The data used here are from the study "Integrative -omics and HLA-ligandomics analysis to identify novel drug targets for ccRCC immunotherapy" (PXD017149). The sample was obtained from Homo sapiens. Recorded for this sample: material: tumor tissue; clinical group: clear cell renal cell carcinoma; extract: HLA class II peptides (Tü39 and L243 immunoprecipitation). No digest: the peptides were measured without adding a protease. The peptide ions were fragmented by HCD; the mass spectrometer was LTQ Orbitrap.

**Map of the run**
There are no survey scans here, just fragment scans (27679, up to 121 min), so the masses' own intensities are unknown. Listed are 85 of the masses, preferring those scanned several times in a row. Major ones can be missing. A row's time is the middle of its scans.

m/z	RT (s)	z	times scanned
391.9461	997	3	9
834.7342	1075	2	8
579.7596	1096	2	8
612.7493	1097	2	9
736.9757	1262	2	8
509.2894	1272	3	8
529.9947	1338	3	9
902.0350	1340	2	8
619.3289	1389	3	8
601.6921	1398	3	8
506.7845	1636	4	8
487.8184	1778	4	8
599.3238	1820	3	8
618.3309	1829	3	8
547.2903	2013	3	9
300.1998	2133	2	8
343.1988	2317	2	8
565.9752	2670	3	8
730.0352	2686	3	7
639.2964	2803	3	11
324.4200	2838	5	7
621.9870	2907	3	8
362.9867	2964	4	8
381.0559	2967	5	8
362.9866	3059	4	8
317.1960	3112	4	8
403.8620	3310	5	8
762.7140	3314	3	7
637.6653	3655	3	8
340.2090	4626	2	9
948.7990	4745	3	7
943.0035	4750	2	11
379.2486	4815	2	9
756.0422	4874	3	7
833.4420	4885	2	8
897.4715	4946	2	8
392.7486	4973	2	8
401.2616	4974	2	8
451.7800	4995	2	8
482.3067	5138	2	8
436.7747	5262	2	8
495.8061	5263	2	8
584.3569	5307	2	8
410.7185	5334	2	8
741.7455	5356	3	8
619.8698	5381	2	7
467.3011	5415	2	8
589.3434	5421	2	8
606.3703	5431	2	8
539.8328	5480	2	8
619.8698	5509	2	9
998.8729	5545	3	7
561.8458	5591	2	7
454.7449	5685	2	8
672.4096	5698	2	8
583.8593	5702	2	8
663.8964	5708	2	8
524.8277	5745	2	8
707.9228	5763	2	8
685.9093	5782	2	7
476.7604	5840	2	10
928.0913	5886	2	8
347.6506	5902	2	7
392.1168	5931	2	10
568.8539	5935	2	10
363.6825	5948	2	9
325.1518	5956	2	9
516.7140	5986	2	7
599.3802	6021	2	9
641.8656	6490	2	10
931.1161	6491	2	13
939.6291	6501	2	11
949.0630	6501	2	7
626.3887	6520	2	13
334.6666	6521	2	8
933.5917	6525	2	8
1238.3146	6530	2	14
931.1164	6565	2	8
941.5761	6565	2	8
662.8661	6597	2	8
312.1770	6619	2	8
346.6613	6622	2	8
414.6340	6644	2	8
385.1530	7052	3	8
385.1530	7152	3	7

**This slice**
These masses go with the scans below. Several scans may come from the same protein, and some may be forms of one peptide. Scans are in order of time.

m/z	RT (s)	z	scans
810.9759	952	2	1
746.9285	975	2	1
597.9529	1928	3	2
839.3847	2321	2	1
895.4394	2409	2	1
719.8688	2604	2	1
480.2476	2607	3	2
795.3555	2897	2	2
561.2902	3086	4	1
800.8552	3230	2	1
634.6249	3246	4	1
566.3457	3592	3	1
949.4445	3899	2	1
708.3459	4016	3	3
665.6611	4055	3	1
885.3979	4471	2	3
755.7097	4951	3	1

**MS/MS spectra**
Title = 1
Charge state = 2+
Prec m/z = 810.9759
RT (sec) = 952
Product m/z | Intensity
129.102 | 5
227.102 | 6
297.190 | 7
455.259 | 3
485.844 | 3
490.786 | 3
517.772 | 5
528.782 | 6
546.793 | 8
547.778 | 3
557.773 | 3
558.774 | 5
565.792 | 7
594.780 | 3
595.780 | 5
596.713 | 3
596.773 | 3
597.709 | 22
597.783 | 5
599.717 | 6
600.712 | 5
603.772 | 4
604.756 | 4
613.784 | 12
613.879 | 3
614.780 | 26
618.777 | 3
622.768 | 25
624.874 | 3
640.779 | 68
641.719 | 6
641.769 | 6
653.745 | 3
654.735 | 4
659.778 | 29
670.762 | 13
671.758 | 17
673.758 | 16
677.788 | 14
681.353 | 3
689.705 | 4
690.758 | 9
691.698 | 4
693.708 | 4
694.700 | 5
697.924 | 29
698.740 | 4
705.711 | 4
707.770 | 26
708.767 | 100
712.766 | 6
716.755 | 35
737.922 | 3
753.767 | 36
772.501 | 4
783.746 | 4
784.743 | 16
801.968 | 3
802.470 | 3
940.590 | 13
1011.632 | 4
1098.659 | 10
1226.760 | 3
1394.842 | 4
Labelled peaks:
772.501 y(7)
940.590 y(9) +PA
1011.632 y(10) +A
1098.659 y(11) +S
1226.760 y(12) +K
613.879 y(12) 2+
1394.842 y(14) +PA
697.924 y(14) 2+
227.102 b(2) +PE
681.353 b(7)
737.922 b(15) 2+
129.102 y(1)-H2O
801.968 prec-H2O 2+
802.470 prec-H2O 2+ 13C
Candidate sequences:
* PEPAKSAPAPKKGSKK (confidence 0.90)
Protein: Histone H2B type 1-C/E/F/G/I (H2BC4, P62807) (or a close relative)

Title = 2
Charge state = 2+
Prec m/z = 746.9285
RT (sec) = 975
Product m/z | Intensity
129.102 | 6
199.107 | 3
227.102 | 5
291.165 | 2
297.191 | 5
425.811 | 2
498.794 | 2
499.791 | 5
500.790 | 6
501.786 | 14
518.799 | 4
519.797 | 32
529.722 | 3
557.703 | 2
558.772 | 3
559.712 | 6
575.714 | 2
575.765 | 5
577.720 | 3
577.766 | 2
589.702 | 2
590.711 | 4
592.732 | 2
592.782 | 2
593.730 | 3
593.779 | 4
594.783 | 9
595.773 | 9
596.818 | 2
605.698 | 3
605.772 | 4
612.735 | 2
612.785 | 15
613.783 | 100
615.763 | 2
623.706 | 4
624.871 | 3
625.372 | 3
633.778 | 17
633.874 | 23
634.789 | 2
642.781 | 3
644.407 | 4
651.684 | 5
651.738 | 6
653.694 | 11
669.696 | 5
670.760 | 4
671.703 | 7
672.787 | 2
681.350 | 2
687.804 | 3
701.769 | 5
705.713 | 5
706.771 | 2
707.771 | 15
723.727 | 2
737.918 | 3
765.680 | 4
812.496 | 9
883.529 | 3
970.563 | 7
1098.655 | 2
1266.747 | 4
Relative to scan 1, this peptide measures about 128.09 Da lighter. Shared peaks include scan 1's b(2) and b(7). Moved by the same mass: that scan's y(7) to 644.407 (y(6) here), y(9) to 812.496 (y(8) here), y(10) to 883.529 (y(9) here), y(11) to 970.563 (y(10) here), y(12) to 1098.655 (y(11) here).
Labelled peaks:
291.165 y(3) +GSK
644.407 y(6) +PKK
812.496 y(8) +PA
883.529 y(9) +A
970.563 y(10) +S
1098.655 y(11) +K
1266.747 y(13) +PA
633.874 y(13) 2+
227.102 b(2) +PE
681.350 b(7)
129.102 y(1)-H2O
624.871 y(13)-H2O 2+
199.107 a(2)
737.918 prec-H2O 2+
625.372 y(13)-H2O 2+ 13C
Candidate sequences:
* PEPAKSAPAPKKGSK (confidence 0.99)
Protein: Histone H2B type 1-C/E/F/G/I (H2BC4, P62807) (or a close relative)

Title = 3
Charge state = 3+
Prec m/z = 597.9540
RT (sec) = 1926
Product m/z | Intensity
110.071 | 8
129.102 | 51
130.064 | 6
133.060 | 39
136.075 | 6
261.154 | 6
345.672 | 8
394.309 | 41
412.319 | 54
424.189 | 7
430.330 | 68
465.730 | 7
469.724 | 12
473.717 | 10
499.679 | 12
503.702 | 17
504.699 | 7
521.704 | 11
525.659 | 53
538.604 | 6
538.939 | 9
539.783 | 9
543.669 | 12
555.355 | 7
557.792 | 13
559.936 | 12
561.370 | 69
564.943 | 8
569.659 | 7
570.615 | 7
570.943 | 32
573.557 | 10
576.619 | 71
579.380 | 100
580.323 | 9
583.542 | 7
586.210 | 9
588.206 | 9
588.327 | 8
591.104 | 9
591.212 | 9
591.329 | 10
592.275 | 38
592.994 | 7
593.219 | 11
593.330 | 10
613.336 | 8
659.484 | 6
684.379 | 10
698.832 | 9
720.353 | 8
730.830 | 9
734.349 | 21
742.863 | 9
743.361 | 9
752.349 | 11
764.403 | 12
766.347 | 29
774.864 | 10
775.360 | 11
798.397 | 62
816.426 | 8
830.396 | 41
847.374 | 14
Labelled peaks:
133.060 y(1) +N
261.154 y(2) +K
816.426 y(7)
847.374 b(6)
424.189 b(6) 2+
730.830 b(11) 2+
766.347 b(12) 2+ +A
830.396 b(13) 2+ +K
576.619 prec-CH4SO 3+
592.275 prec-NH3 3+
Candidate sequences:
* VM(ox)REWEEAERQAKN (confidence 0.90)
Protein: Amyloid-beta precursor protein (APP, P05067)

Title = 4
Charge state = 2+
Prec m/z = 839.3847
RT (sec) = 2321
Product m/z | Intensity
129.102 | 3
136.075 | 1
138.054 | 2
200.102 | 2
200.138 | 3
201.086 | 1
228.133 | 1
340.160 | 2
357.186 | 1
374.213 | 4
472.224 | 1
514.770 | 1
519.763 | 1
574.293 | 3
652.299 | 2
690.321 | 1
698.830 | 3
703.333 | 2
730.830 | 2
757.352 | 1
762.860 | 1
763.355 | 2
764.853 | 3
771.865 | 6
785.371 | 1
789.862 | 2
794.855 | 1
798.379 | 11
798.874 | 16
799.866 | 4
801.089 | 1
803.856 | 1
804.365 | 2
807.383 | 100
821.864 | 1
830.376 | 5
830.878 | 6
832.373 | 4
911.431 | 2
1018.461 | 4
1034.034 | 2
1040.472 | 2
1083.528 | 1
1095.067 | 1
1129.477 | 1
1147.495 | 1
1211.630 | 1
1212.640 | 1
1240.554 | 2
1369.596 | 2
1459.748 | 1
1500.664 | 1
Labelled peaks:
374.213 y(3) +RQA
574.293 y(5) +AE
703.333 y(6) +E
832.373 y(7) +E
1018.461 y(8) +W
1147.495 y(9) +E
652.299 y(10) 2+ +R
228.133 b(2) +QV
730.830 b(11) 2+
794.855 b(12) 2+ +Q
200.102 y(2)-H2O
201.086 y(2)-NH3
357.186 y(3)-NH3
1129.477 y(9)-H2O
911.431 b(7)-CH4SO
1040.472 b(8)-CH4SO
1240.554 b(10)-CH4SO
200.138 a(2)
807.383 prec-CH4SO 2+
830.376 prec-H2O 2+
830.878 prec-NH3 2+
Candidate sequences:
* QVM(ox)REWEEAERQA (confidence 0.99)
Protein: Amyloid-beta precursor protein (APP, P05067)

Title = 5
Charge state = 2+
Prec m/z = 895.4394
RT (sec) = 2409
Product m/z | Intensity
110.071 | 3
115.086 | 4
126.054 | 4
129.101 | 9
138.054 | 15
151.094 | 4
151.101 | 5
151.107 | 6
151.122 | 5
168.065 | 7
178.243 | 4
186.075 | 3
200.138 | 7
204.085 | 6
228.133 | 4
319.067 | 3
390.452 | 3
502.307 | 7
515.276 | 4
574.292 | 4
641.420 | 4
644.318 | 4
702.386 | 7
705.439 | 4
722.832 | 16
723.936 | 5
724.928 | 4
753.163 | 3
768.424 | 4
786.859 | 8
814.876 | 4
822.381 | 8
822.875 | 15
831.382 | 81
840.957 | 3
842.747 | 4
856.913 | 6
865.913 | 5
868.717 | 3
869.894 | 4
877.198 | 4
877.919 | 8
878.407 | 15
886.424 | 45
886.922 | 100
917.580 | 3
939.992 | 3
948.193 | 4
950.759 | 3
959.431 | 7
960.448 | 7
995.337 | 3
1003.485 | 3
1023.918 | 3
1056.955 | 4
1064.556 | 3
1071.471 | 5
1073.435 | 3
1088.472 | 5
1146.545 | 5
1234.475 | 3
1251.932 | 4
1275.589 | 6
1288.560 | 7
Labelled peaks:
502.307 y(4)
702.386 y(6) +AE
1146.545 y(9) +WEE
1275.589 y(10) +E
228.133 b(2) +QV
515.276 b(4) +MR
644.318 b(5) +E
959.431 b(7) +WE
1088.472 b(8) +E
1288.560 b(10) +AE
722.832 b(11) 2+ +R
786.859 b(12) 2+ +Q
822.381 b(13) 2+ +A
129.101 y(1)-H2O
822.875 y(13)-NH3 2+
200.138 a(2)
886.424 prec-H2O 2+
886.922 prec-NH3 2+
Candidate sequences:
* QVMREWEEAERQAK (confidence 0.99)
Protein: Amyloid-beta precursor protein (APP, P05067)

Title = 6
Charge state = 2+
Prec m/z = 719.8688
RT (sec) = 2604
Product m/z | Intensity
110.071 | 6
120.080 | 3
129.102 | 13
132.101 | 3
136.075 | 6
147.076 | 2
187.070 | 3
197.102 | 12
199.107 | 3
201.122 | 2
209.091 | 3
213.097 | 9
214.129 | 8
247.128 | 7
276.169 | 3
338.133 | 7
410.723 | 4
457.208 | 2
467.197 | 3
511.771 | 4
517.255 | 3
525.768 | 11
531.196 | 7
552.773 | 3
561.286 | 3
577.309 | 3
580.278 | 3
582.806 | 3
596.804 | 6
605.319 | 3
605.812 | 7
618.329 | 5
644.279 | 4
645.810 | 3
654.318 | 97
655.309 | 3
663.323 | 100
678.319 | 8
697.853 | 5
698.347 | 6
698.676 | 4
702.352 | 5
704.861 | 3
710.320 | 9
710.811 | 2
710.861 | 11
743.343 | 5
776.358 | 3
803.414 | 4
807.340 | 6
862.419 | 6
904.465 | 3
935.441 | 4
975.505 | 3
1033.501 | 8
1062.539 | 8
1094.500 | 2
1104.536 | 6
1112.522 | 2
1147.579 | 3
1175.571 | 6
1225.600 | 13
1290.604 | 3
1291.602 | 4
Labelled peaks:
132.101 y(1) +L
247.128 y(2) +D
862.419 y(8)
975.505 y(9) +I
1062.539 y(10) +S
1225.600 y(11) +Y
214.129 b(2) +GR
577.309 b(5) +YSI
410.723 b(7) 2+ +SR
525.768 b(9) 2+ +TE
561.286 b(10) 2+ +A
596.804 b(11) 2+ +A
654.318 b(12) 2+ +D
197.102 b(2)-NH3
803.414 b(7)-NH3
904.465 b(8)-NH3
1033.501 b(9)-NH3
517.255 b(9)-NH3 2+
1104.536 b(10)-NH3
552.773 b(10)-NH3 2+
1175.571 b(11)-NH3
1290.604 b(12)-NH3
645.810 b(12)-NH3 2+
710.861 prec-H2O 2+
187.070 internal-AD
201.122 internal-SI
136.075 imm. Y
1291.602 b(12)-NH3 13C
Candidate sequences:
* GRYSISRTEAADL (confidence 0.99)
Protein: CD44 antigen (CD44, P16070)

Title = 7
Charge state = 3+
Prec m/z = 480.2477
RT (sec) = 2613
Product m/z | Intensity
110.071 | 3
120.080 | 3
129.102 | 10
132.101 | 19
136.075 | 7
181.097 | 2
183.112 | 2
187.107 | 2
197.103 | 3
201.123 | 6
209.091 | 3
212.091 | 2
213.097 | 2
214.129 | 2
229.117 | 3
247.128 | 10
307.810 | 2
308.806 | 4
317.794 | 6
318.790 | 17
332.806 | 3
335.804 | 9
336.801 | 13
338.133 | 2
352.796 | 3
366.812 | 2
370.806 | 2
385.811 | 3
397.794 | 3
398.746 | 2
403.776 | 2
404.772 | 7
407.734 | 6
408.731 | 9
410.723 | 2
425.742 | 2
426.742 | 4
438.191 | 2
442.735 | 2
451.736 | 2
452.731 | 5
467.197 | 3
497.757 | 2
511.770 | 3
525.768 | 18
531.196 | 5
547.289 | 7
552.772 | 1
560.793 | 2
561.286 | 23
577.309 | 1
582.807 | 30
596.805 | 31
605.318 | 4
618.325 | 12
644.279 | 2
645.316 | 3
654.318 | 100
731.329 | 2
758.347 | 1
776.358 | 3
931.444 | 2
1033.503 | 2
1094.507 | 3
The same neutral mass as scan 6, in a different charge state and at about the same time. Shared peaks include that scan's b(5), b(7) 2+, b(9) 2+, b(10) 2+, b(11) 2+, b(12) 2+, y(1) and y(2).
Labelled peaks:
132.101 y(1) +L
247.128 y(2) +D
214.129 b(2) +GR
577.309 b(5) +YSI
410.723 b(7) 2+ +SR
525.768 b(9) 2+ +TE
561.286 b(10) 2+ +A
596.805 b(11) 2+ +A
654.318 b(12) 2+ +D
229.117 y(2)-H2O
197.103 b(2)-NH3
452.731 b(8)-NH3 2+
1033.503 b(9)-NH3
552.772 b(10)-NH3 2+
645.316 b(12)-H2O 2+
183.112 internal-SI-H2O
201.123 internal-SI
136.075 imm. Y
Candidate sequences:
* GRYSISRTEAADL (confidence 0.99)
Protein: CD44 antigen (CD44, P16070)

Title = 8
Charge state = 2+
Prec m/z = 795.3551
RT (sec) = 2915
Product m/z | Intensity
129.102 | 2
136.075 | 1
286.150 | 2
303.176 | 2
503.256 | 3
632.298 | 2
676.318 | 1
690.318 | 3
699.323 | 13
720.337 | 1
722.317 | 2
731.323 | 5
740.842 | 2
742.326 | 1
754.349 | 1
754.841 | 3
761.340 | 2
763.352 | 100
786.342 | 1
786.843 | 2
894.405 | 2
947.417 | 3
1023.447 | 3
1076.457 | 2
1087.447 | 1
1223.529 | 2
Labelled peaks:
303.176 y(2) +RQ
503.256 y(4) +AE
632.298 y(5) +E
761.340 y(6) +E
947.417 y(7) +W
1076.457 y(8) +E
1087.447 b(8)
722.317 b(11) 2+ +AER
286.150 y(2)-NH3
731.323 y(11)-NH3 2+
894.405 b(7)-CH4SO
1023.447 b(8)-CH4SO
1223.529 b(10)-CH4SO
763.352 prec-CH4SO 2+
786.342 prec-H2O 2+
786.843 prec-NH3 2+
Candidate sequences:
* (pyro)-QVM(ox)REWEEAERQ (confidence 0.99)
Protein: Amyloid-beta precursor protein (APP, P05067)

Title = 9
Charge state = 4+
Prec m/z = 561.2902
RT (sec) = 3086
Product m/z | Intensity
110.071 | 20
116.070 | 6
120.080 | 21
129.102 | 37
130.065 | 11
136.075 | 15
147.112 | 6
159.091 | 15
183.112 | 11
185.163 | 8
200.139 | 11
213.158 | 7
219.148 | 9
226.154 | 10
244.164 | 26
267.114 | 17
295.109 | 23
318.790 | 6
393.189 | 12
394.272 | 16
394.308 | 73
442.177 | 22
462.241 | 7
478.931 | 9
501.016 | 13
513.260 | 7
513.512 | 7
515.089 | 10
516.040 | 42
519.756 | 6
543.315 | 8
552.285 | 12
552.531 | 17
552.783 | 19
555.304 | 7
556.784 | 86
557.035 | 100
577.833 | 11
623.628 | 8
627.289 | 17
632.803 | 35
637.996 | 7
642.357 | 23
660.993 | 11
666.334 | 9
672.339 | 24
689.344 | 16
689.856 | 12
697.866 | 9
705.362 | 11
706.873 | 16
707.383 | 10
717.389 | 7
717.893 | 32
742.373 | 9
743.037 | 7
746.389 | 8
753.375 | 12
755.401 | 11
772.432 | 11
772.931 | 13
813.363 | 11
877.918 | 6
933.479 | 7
Labelled peaks:
147.112 y(1) +K
244.164 y(2) +P
577.833 y(10) 2+
642.357 y(11) 2+ +E
706.873 y(12) 2+ +E
672.339 y(16) 3+
705.362 y(17) 3+ +V
129.102 y(1)-H2O
226.154 y(2)-H2O
697.866 y(12)-H2O 2+
933.479 y(15)-H2O 2+
627.289 b(5)-NH3
813.363 b(6)-NH3
877.918 b(14)-NH3 2+
200.139 a(2)
556.784 prec-H2O 4+
557.035 prec-NH3 4+
159.091 imm. W
Candidate sequences:
* QVMREWEEAERQAKNLPK (confidence 0.90)
Protein: Amyloid-beta precursor protein (APP, P05067)

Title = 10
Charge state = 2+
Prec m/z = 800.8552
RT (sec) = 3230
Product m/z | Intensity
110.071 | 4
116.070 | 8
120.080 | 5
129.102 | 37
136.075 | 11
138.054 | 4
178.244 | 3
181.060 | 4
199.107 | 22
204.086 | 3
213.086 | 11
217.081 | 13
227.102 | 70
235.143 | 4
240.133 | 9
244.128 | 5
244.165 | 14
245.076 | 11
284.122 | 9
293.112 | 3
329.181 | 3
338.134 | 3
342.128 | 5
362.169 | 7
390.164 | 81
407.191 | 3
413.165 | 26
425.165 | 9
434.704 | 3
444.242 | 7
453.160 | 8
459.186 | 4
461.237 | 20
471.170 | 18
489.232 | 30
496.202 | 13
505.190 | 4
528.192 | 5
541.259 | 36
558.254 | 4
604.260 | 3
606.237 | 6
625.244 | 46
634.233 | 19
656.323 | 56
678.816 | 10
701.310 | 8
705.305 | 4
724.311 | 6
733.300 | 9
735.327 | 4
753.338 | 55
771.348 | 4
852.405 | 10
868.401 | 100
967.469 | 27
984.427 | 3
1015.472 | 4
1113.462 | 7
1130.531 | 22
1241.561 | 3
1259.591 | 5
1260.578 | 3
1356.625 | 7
Labelled peaks:
116.070 y(1) +P
244.165 y(2) +K
444.242 y(4) +AE
656.323 y(6) +PD
771.348 y(7) +D
868.401 y(8) +P
434.704 y(8) 2+
967.469 y(9) +V
1130.531 y(10) +Y
1356.625 y(12) +PE
678.816 y(12) 2+
245.076 b(2) +DE
342.128 b(3) +P
471.170 b(4) +E
634.233 b(5) +Y
733.300 b(6) +V
541.259 y(5)-H2O
753.338 y(7)-H2O
1241.561 y(11)-H2O
453.160 b(4)-H2O
217.081 a(2)
606.237 a(5)
705.305 a(6)
199.107 internal-EP-CO
213.086 internal-PD
227.102 internal-EP
284.122 internal-PDA
293.112 internal-EY
329.181 internal-AEK
390.164 internal-PEY
413.165 internal-PDAE
425.165 internal-PDPD
489.232 internal-PEYV
496.202 internal-PDPDA
625.244 internal-PDPDAE
701.310 internal-PEYVPD
136.075 imm. Y
Candidate sequences:
* DEPEYVPDPDAEKP (confidence 0.99)
Protein: Calnexin (CANX, P27824)

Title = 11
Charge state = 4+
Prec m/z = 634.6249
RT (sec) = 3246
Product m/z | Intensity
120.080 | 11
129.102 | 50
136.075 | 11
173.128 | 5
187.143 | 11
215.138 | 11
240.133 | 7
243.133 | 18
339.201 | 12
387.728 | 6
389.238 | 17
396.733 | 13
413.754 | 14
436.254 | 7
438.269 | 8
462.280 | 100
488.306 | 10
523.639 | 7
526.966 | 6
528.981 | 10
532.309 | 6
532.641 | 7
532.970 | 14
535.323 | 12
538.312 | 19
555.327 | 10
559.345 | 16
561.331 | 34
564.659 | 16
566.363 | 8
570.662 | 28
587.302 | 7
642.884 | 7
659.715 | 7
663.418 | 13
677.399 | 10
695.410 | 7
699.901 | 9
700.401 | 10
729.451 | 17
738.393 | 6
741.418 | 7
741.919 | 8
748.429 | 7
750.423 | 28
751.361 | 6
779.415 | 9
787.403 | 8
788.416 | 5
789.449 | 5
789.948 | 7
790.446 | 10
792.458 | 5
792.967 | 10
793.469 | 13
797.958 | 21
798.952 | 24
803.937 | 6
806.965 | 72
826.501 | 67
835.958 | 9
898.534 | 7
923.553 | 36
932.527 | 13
Labelled peaks:
389.238 y(3) +KEL
488.306 y(4) +V
559.345 y(5) +A
729.451 y(7) +GL
826.501 y(8) +P
413.754 y(8) 2+
923.553 y(9) +P
462.280 y(9) 2+
215.138 b(2) +IT
587.302 b(5) +DKE
642.884 b(11) 2+
750.423 b(13) 2+ +QS
806.965 b(14) 2+ +L
538.312 b(14) 3+
570.662 b(15) 3+ +P
932.527 b(17) 2+ +PG
659.715 b(18) 3+ +L
243.133 y(2)-H2O
741.418 b(13)-H2O 2+
797.958 b(14)-H2O 2+
187.143 a(2)
339.201 internal-PGLA
436.254 internal-PPGLA
438.269 internal-PGLAV
535.323 internal-PPGLAV
566.363 internal-PGLAVK
741.919 b(13)-H2O 2+ 13C
Candidate sequences:
* ITDKEKAEKLKQSLPPGLAVKEL (confidence 0.99)
Protein: Large ribosomal subunit protein eL38 (RPL38, P63173)

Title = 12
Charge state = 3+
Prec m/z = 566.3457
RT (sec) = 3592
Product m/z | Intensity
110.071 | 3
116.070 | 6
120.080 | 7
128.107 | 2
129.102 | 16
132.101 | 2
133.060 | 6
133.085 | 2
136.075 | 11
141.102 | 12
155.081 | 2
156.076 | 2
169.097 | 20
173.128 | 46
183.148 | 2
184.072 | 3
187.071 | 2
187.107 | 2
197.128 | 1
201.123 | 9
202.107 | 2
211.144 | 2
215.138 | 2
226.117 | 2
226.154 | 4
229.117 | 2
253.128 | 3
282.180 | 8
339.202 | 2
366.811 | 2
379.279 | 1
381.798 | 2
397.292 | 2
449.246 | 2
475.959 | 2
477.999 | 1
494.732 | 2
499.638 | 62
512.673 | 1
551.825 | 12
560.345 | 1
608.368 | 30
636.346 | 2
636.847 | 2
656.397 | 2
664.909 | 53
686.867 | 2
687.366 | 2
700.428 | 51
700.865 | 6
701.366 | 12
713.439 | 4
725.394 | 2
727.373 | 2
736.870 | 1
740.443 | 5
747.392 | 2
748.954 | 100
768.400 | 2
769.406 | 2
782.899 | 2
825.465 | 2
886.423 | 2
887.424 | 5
Labelled peaks:
551.825 y(9) 2+
608.368 y(10) 2+ +L
664.909 y(11) 2+ +I
700.428 y(12) 2+ +A
748.954 y(13) 2+ +P
499.638 y(13) 3+
201.123 b(2) +SI
825.465 y(7)-NH3
656.397 y(11)-NH3 2+
740.443 y(13)-NH3 2+
173.128 a(2)
560.345 prec-H2O 3+
141.102 internal-PA-CO
169.097 internal-PA
183.148 internal-IP-CO
211.144 internal-IP
282.180 internal-IPA
120.080 imm. F
Candidate sequences:
* SIPAILFLPRKRSQA (confidence 0.90)
Protein: C-C motif chemokine 21 (CCL21, O00585)

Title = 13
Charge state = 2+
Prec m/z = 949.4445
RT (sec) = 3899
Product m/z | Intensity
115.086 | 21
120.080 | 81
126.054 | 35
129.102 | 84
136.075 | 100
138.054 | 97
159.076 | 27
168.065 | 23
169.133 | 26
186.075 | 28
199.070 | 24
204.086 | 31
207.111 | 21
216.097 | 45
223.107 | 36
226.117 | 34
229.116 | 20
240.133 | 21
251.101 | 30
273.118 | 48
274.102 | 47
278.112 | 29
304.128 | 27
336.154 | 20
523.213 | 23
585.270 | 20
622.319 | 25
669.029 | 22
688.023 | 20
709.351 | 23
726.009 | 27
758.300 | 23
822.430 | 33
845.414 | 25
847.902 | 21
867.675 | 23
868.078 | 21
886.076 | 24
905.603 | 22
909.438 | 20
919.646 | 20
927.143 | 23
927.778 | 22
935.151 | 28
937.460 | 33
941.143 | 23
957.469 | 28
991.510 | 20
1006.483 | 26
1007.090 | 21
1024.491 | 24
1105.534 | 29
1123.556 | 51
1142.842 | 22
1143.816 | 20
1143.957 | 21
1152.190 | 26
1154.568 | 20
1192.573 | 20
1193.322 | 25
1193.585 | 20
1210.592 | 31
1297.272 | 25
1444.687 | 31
Labelled peaks:
622.319 b(6)
709.351 b(7) +S
822.430 b(8) +I
937.460 b(9) +D
1024.491 b(10) +S
1123.556 b(11) +V
1210.592 b(12) +S
1444.687 b(14) +FS
159.076 y(2)-H2O
273.118 y(3)-H2O
274.102 y(3)-NH3
523.213 y(5)-H2O
758.300 y(7)-NH3
1006.483 b(10)-H2O
1192.573 b(12)-H2O
120.080 imm. F
136.075 imm. Y
1193.585 b(12)-H2O 13C
Candidate sequences:
* KAASTYSIDSVSFSYNTG (confidence 0.90)
Protein: Lysosome-associated membrane glycoprotein 2 (LAMP2, P13473)

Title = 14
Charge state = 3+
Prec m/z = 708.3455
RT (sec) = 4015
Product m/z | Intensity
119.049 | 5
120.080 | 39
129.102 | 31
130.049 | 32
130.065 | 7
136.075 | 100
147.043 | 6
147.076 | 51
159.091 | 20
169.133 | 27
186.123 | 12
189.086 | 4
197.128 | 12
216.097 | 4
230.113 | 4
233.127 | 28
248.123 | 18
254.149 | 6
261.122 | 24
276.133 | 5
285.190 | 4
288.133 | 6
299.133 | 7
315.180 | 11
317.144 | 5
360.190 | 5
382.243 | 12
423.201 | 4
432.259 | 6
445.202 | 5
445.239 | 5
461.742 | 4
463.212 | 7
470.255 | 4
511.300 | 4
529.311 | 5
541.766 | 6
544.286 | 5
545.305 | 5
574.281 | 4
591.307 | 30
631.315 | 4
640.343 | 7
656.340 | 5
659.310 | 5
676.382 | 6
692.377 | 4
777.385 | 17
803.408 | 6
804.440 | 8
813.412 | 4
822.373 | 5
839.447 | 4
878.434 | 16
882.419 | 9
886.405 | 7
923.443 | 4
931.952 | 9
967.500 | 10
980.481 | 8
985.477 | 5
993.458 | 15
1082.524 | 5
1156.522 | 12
Labelled peaks:
147.076 y(1) +Q
248.123 y(2) +T
463.212 y(4) +QS
591.307 y(5) +K
777.385 y(6) +W
878.434 y(7) +T
993.458 y(8) +D
1156.522 y(9) +Y
882.419 y(14) 2+
931.952 y(15) 2+ +V
980.481 y(16) 2+ +P
261.122 b(2) +YP
360.190 b(3) +V
545.305 b(5) +GK
692.377 b(6) +F
839.447 b(7) +F
967.500 b(8) +Q
130.049 y(1)-NH3
230.113 y(2)-H2O
317.144 y(3)-H2O
445.202 y(4)-H2O
574.281 y(5)-NH3
923.443 y(15)-NH3 2+
233.127 a(2)
169.133 internal-PV-CO
186.123 internal-GK
189.086 internal-ST
197.128 internal-PV
216.097 internal-QS
254.149 internal-PVG
276.133 internal-FQ
285.190 internal-VGK
288.133 internal-TW
315.180 internal-WK
382.243 internal-PVGK
423.201 internal-FFQ
432.259 internal-VGKF
445.239 internal-KQST
529.311 internal-PVGKF
544.286 internal-TWKQ
676.382 internal-PVGKFF
120.080 imm. F
136.075 imm. Y
159.091 imm. W
Candidate sequences:
* YPVGKFFQYDTWKQSTQ (confidence 0.99)
Protein: Insulin-like growth factor 2 (IGF2, P01344)

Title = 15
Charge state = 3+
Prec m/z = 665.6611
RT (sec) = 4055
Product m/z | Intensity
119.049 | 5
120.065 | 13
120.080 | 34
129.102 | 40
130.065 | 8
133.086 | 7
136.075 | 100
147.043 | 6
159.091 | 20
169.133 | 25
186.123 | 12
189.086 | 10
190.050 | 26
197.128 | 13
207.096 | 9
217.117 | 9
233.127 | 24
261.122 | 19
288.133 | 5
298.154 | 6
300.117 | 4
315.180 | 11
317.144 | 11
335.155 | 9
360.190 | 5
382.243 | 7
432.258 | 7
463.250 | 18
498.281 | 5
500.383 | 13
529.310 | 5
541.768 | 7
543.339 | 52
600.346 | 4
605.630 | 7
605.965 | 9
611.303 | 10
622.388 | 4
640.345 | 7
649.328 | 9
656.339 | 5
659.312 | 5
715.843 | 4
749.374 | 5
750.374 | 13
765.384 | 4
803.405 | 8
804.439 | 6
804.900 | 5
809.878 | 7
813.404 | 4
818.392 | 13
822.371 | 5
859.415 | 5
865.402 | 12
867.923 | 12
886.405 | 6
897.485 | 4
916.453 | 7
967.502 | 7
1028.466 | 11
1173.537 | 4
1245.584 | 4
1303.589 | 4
Relative to scan 14, the neutral mass is about 128.05 Da lighter. Recurring here: scan 14's b(2), b(3) and b(8). Shifted by that mass: scan 14's y(2) to 120.065 (y(1) here), y(4) to 335.155 (y(3) here), y(5) to 463.250 (y(4) here), y(6) to 649.328 (y(5) here), y(7) to 750.374 (y(6) here).
Labelled peaks:
120.065 y(1) +T
207.096 y(2) +S
335.155 y(3) +Q
463.250 y(4) +K
649.328 y(5) +W
750.374 y(6) +T
865.402 y(7) +D
1028.466 y(8) +Y
1303.589 y(10) +FQ
818.392 y(13) 2+ +GKF
867.923 y(14) 2+ +V
916.453 y(15) 2+ +P
611.303 y(15) 3+
261.122 b(2) +YP
360.190 b(3) +V
967.502 b(8)
1245.584 b(10) +YD
189.086 y(2)-H2O
317.144 y(3)-H2O
809.878 y(13)-NH3 2+
859.415 y(14)-NH3 2+
233.127 a(2)
169.133 internal-PV-CO
186.123 internal-GK
197.128 internal-PV
288.133 internal-TW
315.180 internal-WK
382.243 internal-PVGK
432.258 internal-VGKF
529.310 internal-PVGKF
120.080 imm. F
136.075 imm. Y
159.091 imm. W
Candidate sequences:
* YPVGKFFQYDTWKQST (confidence 0.99)
Protein: Insulin-like growth factor 2 (IGF2, P01344)

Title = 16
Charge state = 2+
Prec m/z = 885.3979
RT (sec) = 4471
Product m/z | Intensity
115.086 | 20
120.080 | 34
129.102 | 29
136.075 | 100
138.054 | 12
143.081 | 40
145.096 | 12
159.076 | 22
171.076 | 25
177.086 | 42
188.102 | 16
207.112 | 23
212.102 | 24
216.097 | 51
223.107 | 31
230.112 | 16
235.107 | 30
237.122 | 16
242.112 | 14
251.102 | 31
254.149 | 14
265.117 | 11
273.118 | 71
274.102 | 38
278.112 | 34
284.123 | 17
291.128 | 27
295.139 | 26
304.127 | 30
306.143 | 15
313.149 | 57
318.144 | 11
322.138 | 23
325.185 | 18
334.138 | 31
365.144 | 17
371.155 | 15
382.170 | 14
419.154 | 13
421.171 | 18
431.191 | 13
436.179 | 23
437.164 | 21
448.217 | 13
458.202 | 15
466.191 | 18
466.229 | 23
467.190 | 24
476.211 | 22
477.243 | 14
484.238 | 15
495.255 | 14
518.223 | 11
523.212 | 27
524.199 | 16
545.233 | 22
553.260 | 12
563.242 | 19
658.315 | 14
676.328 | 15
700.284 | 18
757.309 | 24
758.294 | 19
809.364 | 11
Labelled peaks:
177.086 y(2) +TG
291.128 y(3) +N
143.081 b(2) +AA
230.112 b(3) +S
809.364 b(8)
159.076 y(2)-H2O
273.118 y(3)-H2O
274.102 y(3)-NH3
436.179 y(4)-H2O
437.164 y(4)-NH3
523.212 y(5)-H2O
524.199 y(5)-NH3
757.309 y(7)-H2O
758.294 y(7)-NH3
212.102 b(3)-H2O
313.149 b(4)-H2O
476.211 b(5)-H2O
563.242 b(6)-H2O
676.328 b(7)-H2O
115.086 a(2)
188.102 internal-NT-CO
207.112 internal-SF-CO
216.097 internal-NT
223.107 internal-YS-CO
235.107 internal-SF
237.122 internal-TY-CO
251.102 internal-YS
265.117 internal-TY
278.112 internal-YN
304.127 internal-SFS-H2O
322.138 internal-SFS
365.144 internal-SYN
466.191 internal-SYNT
120.080 imm. F
136.075 imm. Y
Candidate sequences:
* AASTYSIDSVSFSYNTG (confidence 0.90)
Protein: Lysosome-associated membrane glycoprotein 2 (LAMP2, P13473)

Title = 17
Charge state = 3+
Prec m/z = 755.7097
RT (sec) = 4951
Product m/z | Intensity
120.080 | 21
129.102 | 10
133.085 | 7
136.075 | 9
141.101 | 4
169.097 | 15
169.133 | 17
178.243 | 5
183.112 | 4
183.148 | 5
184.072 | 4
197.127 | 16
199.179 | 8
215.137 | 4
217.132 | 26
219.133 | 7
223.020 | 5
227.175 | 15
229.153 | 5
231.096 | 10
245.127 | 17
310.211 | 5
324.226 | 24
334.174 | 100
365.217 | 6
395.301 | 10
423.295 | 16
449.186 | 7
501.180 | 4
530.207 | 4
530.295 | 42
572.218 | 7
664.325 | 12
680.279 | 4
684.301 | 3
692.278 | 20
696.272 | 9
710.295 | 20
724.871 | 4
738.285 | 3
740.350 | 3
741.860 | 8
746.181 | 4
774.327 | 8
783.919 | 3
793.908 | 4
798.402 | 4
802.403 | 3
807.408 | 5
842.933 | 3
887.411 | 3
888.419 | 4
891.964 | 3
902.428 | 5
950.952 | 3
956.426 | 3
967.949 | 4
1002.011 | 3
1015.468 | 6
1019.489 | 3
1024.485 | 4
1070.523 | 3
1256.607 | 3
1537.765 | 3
Labelled peaks:
530.207 b(5)
956.426 b(9)
1256.607 b(12) +KAT
842.933 b(16) 2+
120.080 imm. F
Candidate sequences:
* PSSEELQANKATLVCLVSDFN (confidence 0.30)
* something unlisted (confidence 0.70)
Protein: Immunoglobulin lambda constant 7 (IGLC7, A0M8Q6), if the peptide is right

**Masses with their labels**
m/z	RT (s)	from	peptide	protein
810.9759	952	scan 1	PEPAKSAPAPKKGSKK	H2BC4 (or a close relative)
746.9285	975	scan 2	PEPAKSAPAPKKGSK	H2BC4 (or a close relative)
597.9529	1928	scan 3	VM(ox)REWEEAERQAKN	APP
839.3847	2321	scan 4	QVM(ox)REWEEAERQA	APP
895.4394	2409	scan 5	QVMREWEEAERQAK	APP
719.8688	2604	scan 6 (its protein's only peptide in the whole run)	GRYSISRTEAADL	CD44 (rests on one peptide)
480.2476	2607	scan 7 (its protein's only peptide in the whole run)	GRYSISRTEAADL	CD44 (rests on one peptide)
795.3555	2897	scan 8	(pyro)-QVM(ox)REWEEAERQ	APP
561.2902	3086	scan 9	QVMREWEEAERQAKNLPK	APP
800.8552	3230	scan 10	DEPEYVPDPDAEKP	CANX
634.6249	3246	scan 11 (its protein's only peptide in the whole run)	ITDKEKAEKLKQSLPPGLAVKEL	RPL38 (rests on one peptide)
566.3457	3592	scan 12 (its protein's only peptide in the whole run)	SIPAILFLPRKRSQA	CCL21 (rests on one peptide)
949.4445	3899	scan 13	KAASTYSIDSVSFSYNTG	LAMP2
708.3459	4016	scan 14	YPVGKFFQYDTWKQSTQ	IGF2
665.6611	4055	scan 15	YPVGKFFQYDTWKQST	IGF2
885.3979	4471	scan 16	AASTYSIDSVSFSYNTG	LAMP2
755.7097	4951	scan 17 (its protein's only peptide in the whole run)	PSSEELQANKATLVCLVSDFN (only a guess)	IGLC7, if the peptide is right (rests on one peptide)

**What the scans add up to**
- Scans 1 and 2: 2 peptides of Histone H2B type 1-C/E/F/G/I (H2BC4, P62807). These scans cover residues 2-17 of its 126 residues. Each could also come from a close relative.
- Scans 3, 4, 5, 8 and 9: 5 peptides of Amyloid-beta precursor protein (APP, P05067). These scans cover residues 408-425 of its 770 residues.
- Scans 13 and 16: 2 peptides of Lysosome-associated membrane glycoprotein 2 (LAMP2, P13473). These scans cover residues 104-121 of its 410 residues.
- Scans 14 and 15: 2 peptides of Insulin-like growth factor 2 (IGF2, P01344). These scans cover residues 108-124 of its 180 residues.